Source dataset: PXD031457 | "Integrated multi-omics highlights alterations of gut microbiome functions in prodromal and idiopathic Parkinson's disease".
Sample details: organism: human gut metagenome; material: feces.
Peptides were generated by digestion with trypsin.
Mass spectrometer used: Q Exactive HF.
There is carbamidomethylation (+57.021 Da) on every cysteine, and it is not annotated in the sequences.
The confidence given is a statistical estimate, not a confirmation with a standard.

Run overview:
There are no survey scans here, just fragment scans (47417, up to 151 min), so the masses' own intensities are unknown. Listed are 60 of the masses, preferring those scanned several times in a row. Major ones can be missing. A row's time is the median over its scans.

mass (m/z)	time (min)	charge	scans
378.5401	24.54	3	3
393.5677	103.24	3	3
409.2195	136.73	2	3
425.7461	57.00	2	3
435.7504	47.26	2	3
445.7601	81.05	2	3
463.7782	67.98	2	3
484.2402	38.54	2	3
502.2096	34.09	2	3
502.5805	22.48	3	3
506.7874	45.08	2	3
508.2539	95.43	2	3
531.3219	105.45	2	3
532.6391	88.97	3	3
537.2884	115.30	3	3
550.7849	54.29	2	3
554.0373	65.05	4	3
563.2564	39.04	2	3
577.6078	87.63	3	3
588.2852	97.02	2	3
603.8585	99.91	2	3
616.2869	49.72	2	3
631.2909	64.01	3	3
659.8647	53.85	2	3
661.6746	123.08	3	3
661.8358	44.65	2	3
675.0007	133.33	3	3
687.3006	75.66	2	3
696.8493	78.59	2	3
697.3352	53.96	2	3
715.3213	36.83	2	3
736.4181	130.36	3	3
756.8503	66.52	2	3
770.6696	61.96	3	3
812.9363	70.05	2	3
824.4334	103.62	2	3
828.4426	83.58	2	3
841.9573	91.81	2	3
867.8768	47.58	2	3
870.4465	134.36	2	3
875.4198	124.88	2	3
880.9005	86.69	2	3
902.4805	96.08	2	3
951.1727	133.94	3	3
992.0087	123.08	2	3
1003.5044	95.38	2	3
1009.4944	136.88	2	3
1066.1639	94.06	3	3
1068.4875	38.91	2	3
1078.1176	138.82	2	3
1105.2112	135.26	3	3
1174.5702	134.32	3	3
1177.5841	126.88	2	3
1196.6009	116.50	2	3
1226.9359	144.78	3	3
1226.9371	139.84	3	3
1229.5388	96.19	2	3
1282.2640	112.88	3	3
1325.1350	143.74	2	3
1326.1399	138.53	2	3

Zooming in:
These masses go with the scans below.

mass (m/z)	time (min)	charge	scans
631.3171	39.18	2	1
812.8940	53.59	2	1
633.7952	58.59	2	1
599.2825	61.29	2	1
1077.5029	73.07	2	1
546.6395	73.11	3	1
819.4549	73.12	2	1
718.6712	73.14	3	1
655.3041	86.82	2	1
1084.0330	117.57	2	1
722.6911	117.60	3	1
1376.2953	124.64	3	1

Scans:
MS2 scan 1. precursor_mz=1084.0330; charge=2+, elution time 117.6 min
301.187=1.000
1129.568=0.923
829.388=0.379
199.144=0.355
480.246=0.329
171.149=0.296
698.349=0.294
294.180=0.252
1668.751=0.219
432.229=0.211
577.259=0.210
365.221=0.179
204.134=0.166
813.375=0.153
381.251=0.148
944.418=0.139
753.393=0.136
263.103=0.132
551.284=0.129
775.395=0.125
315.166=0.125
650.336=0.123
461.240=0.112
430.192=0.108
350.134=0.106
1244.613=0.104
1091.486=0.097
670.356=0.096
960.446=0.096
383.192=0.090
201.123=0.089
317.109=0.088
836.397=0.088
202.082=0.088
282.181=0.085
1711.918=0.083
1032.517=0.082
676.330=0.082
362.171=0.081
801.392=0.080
Peak assignments:
ion	m/z
a2	171.15
b2	199.14
int SN	202.08
y2	204.13
int FD	263.10
int PPV	294.18
y3	301.19
int SNL	315.17
int DSN	317.11
int FDS	350.13
int VFD	362.17
int PPVA	365.22
int PVAD	383.19
int DSNL	430.19
y4	432.23
b4	461.24
int PPVAD	480.25
int PPVADA	551.28
y6	650.34
b7	775.40
y15-NH3 2+	801.39
y8	836.40
y10	1032.52
y11	1129.57
Best candidate: VVFDSNLFDPPVADAFMPGK picked at isotope +1
Confidence: almost certain

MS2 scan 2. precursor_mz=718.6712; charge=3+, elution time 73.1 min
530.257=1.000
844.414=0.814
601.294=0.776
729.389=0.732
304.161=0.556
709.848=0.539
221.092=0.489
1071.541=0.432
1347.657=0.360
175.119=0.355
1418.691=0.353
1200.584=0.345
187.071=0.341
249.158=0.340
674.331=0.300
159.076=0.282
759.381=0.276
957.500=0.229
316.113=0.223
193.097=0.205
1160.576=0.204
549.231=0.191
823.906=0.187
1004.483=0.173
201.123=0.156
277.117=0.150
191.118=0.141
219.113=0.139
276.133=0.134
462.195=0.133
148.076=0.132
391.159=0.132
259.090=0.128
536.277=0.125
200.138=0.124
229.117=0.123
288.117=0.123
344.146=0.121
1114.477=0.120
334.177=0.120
Peak assignments:
ion	m/z
int GT	159.08
y1	175.12
int GE	187.07
int AF-CO	191.12
a2	193.10
int KA	200.14
int EV-CO	201.12
int AF	219.11
b2	221.09
int EV	229.12
int EE	259.09
int FE	277.12
int TGE	288.12
y2	304.16
int GEE	316.11
int FEN	391.16
int AFEN	462.20
y4	530.26
y9 2+	536.28
y5	601.29
y11 2+	674.33
y12 2+	709.85
y6	729.39
y13 2+	759.38
y14 2+	823.91
y7	844.41
y8	957.50
y9	1071.54
y10	1200.58
y11	1347.66
y12	1418.69
Best candidate: YGTGEEVAFENIDKAPEER
Confidence: almost certain

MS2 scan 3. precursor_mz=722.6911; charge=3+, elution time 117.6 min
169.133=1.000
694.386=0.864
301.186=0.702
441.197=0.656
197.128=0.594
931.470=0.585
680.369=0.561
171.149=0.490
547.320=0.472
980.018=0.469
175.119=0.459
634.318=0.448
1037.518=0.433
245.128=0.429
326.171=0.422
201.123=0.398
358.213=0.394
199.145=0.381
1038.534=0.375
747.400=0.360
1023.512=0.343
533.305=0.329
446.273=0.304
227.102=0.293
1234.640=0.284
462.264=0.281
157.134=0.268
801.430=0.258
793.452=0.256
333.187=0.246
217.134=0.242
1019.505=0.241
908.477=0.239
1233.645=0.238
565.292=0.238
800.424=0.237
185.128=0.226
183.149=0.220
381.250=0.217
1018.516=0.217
Peak assignments:
ion	m/z
a2	171.15
b2	199.15
y3	301.19
y11 2+	565.29
Best candidate: VVFDSNLFDPPVADAFMPGK
Confidence: about even

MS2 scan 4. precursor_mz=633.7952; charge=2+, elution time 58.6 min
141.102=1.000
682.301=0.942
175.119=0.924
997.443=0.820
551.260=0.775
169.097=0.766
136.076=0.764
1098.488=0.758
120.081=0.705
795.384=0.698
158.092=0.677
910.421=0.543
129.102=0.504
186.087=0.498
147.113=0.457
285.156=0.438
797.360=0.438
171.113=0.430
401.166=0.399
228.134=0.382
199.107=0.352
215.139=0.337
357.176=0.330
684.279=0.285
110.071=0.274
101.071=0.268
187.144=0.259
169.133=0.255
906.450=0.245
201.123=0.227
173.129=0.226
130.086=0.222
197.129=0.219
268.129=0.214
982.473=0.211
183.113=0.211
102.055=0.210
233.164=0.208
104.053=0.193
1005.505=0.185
Peak assignments:
ion	m/z
immonium M	104.05
a2	141.10
y1-NH3	158.09
b2	169.10
int PT-CO	171.11
y1	175.12
int PT	199.11
b4	357.18
int PTSD	401.17
y5	551.26
y6	682.30
y7	795.38
y9	997.44
y10	1098.49
Best candidate: APTSDIMGSMTR
Confidence: almost certain

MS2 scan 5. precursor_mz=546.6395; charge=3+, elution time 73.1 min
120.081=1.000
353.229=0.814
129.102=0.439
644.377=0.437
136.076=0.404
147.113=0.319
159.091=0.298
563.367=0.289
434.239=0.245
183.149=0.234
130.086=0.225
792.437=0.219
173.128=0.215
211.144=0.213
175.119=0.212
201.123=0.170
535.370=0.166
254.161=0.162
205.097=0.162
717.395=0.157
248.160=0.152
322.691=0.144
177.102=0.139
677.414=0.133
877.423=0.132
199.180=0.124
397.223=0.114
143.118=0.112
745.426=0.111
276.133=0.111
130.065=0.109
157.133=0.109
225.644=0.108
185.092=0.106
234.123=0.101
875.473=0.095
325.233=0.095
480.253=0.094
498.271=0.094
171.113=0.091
Peak assignments:
ion	m/z
y1-H2O	129.10
y1-NH3	130.09
y1	147.11
immonium W	159.09
int PL-CO	183.15
int PL	211.14
b4 2+	225.64
y2	248.16
b2	254.16
y5 2+	322.69
a3	325.23
b3	353.23
int PLW	397.22
y3	434.24
int TPLW	498.27
a5	535.37
b5	563.37
y5	644.38
b6	677.41
y6	745.43
b7	792.44
b8-H2O	875.47
Best candidate: RPVPLNDTTPLWTK
Confidence: almost certain

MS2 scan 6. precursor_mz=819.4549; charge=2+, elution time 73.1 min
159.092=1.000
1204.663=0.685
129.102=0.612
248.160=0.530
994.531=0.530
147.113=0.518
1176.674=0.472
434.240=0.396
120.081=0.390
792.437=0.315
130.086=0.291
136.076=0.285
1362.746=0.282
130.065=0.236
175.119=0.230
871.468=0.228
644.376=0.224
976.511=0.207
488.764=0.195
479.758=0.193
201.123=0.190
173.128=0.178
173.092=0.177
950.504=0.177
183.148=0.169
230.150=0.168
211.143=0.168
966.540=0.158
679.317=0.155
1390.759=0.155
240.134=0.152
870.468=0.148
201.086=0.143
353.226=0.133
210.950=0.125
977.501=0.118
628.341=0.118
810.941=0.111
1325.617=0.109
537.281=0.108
Same neutral mass as scan 5, in a different charge state and at about the same time. The peaks in common include that scan's b3, b7, y1, y2, y3 and y5.
Peak assignments:
ion	m/z
y1-H2O	129.10
y1-NH3	130.09
y1	147.11
immonium W	159.09
int PL-CO	183.15
int PL	211.14
y2-H2O	230.15
y2	248.16
b3	353.23
y3	434.24
b9-H2O 2+	488.76
y5	644.38
b7	792.44
precursor-NH3 2+	810.94
a9	966.54
b9-H2O	976.51
b9-NH3	977.50
b9	994.53
a11	1176.67
b11	1204.66
Best candidate: RPVPLNDTTPLWTK
Confidence: highly likely

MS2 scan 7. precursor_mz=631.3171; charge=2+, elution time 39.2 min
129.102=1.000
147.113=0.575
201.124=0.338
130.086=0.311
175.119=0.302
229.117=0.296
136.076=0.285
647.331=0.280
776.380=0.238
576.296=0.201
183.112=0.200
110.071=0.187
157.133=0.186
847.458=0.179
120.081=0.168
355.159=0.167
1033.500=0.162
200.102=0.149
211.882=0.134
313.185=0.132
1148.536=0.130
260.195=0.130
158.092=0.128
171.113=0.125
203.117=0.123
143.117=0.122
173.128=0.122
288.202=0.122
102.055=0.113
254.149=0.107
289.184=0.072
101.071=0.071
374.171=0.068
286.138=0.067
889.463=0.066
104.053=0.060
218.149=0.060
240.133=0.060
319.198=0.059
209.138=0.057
Peak assignments:
ion	m/z
immonium E	102.06
y1-H2O	129.10
y1-NH3	130.09
y1	147.11
a2	201.12
y2	218.15
b2	229.12
b3	286.14
y3	289.18
b4-H2O	355.16
y6	576.30
y7	647.33
y8	776.38
y9	889.46
y11	1033.50
y12	1148.54
Best candidate: LDGSLEAGTEAAK
Confidence: almost certain

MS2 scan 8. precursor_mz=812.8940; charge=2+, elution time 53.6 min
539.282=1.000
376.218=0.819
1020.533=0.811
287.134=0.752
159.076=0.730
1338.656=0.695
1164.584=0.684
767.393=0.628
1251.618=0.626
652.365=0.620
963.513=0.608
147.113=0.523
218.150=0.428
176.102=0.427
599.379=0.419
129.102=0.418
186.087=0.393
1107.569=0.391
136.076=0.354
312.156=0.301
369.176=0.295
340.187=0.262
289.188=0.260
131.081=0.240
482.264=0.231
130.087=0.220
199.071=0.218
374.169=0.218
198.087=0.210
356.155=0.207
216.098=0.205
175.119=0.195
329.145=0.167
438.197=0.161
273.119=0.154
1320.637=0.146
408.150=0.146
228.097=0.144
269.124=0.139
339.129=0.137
Peak assignments:
ion	m/z
y1-H2O	129.10
y1-NH3	130.09
a2	131.08
immonium Y	136.08
y1	147.11
b2	159.08
int GQ	186.09
int QS-H2O	198.09
int QS	216.10
y2	218.15
b3-H2O	269.12
int GQS	273.12
b3	287.13
y3	289.19
int PVD	312.16
b4-H2O	356.16
int GPVD	369.18
b4	374.17
y4	376.22
y9 2+	482.26
y5	539.28
y6	652.37
y7	767.39
y9	963.51
y10	1020.53
y11	1107.57
y12	1164.58
y13	1251.62
y14-H2O	1320.64
y14	1338.66
Best candidate: TGQSSGSGPVDIYSAAK
Confidence: almost certain

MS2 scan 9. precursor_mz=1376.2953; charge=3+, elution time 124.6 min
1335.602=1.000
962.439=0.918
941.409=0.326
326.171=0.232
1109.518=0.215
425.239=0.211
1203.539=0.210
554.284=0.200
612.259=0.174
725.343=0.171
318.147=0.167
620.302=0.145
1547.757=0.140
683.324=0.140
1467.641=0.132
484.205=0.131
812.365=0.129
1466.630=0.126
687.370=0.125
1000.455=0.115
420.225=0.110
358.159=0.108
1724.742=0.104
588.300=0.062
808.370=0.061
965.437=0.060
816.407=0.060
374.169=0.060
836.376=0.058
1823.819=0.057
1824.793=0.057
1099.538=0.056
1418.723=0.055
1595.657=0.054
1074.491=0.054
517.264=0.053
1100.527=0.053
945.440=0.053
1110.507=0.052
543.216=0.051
Peak assignments:
ion	m/z
int PVE	326.17
int EVE	358.16
int PEF	374.17
y3	420.23
int VPVE	425.24
int PEEQ	484.21
int PVEVE	554.28
b5	588.30
int PEEQQ	612.26
y5	620.30
int PVEVEE	683.32
b6	687.37
int PEEQQI	725.34
y7	808.37
b7	816.41
b8	945.44
y9	962.44
b9	1074.49
y10	1109.52
b10	1203.54
y12	1335.60
y13	1466.63
y13 isotope	1467.64
y15	1724.74
y16	1823.82
y31-H2O 2+	1824.79
Best candidate: YVPVEVEEEEPEEQQIFQVVEEMPEFPGGMAECLK picked at isotope +2
Confidence: highly likely

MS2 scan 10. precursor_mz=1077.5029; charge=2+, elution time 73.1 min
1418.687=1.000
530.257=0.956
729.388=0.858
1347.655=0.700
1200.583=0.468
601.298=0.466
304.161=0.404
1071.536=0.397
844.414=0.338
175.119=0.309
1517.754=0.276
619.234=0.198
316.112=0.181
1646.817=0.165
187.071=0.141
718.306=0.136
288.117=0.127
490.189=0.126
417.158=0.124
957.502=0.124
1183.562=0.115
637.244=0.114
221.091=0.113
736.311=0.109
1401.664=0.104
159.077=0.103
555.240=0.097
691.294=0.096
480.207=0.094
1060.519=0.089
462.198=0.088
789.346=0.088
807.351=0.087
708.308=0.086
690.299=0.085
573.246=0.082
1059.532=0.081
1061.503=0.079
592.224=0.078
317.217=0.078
Same neutral mass as scan 2, at another charge and at about the same time. Shared peaks include scan 2's y5, y6, y7, y8, y9, y10, y11 and y12.
Peak assignments:
ion	m/z
int GT	159.08
y1	175.12
int GE	187.07
b2	221.09
int TGE	288.12
y2	304.16
int GEE	316.11
int TGEE	417.16
int AFEN	462.20
b5-H2O	490.19
y4	530.26
y5	601.30
b6-H2O	619.23
b6	637.24
b7-H2O	718.31
y6	729.39
b7	736.31
b8-H2O	789.35
b8	807.35
y7	844.41
y8	957.50
y9	1071.54
y10-NH3	1183.56
y10	1200.58
y11	1347.66
y12-NH3	1401.66
y12	1418.69
y13	1517.75
y14	1646.82
Best candidate: YGTGEEVAFENIDKAPEER
Confidence: almost certain

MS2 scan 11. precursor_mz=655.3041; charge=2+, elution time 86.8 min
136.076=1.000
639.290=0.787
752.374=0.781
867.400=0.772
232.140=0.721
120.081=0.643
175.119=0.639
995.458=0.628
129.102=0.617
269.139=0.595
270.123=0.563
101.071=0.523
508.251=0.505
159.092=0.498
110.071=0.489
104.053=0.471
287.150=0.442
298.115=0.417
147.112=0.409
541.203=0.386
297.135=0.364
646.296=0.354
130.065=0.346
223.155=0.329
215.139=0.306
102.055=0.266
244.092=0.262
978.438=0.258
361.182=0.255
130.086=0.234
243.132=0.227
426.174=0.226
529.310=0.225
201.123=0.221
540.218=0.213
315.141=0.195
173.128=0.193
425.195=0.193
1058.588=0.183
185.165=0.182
Peak assignments:
ion	m/z
a1	101.07
immonium E	102.06
immonium M	104.05
immonium F	120.08
immonium W	159.09
y1	175.12
y2	232.14
int QD	244.09
a2	287.15
b2-H2O	297.14
b2-NH3	298.12
b2	315.14
y3	361.18
b3-H2O	425.20
b3-NH3	426.17
y4	508.25
b4-H2O	540.22
b4-NH3	541.20
y5	639.29
precursor-H2O 2+	646.30
y6	752.37
y7	867.40
y8-NH3	978.44
y8	995.46
Best candidate: QWQDLMFEGR
Confidence: almost certain

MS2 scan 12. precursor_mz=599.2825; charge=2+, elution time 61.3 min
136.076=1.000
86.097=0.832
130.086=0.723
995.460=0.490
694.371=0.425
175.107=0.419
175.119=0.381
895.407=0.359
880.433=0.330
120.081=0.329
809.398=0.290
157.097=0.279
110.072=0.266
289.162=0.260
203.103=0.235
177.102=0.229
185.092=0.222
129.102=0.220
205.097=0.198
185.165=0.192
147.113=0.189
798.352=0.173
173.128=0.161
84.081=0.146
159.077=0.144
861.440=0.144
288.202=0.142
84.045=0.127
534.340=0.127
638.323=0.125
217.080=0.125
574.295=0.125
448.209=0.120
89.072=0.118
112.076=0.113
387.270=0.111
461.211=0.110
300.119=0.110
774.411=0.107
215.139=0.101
Peak assignments:
ion	m/z
immonium L/I	86.10
immonium F	120.08
a2	175.11
y1	175.12
b2-H2O	185.09
b2	203.10
int TD	217.08
y2	288.20
b3-H2O	300.12
y3	387.27
y4	534.34
y5	694.37
y6	809.40
y7	880.43
y8	995.46
Best candidate: TTDADCFVLR
Confidence: almost certain

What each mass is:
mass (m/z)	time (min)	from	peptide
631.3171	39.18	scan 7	LDGSLEAGTEAAK
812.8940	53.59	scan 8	TGQSSGSGPVDIYSAAK
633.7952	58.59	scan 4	APTSDIMGSMTR
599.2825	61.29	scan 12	TTDADCFVLR
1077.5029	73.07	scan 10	YGTGEEVAFENIDKAPEER
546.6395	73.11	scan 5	RPVPLNDTTPLWTK
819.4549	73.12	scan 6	RPVPLNDTTPLWTK
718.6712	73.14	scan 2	YGTGEEVAFENIDKAPEER
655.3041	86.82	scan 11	QWQDLMFEGR
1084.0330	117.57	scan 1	VVFDSNLFDPPVADAFMPGK picked at isotope +1
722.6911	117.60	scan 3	VVFDSNLFDPPVADAFMPGK (only a guess)
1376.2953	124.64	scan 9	YVPVEVEEEEPEEQQIFQVVEEMPEFPGGMAECLK picked at isotope +2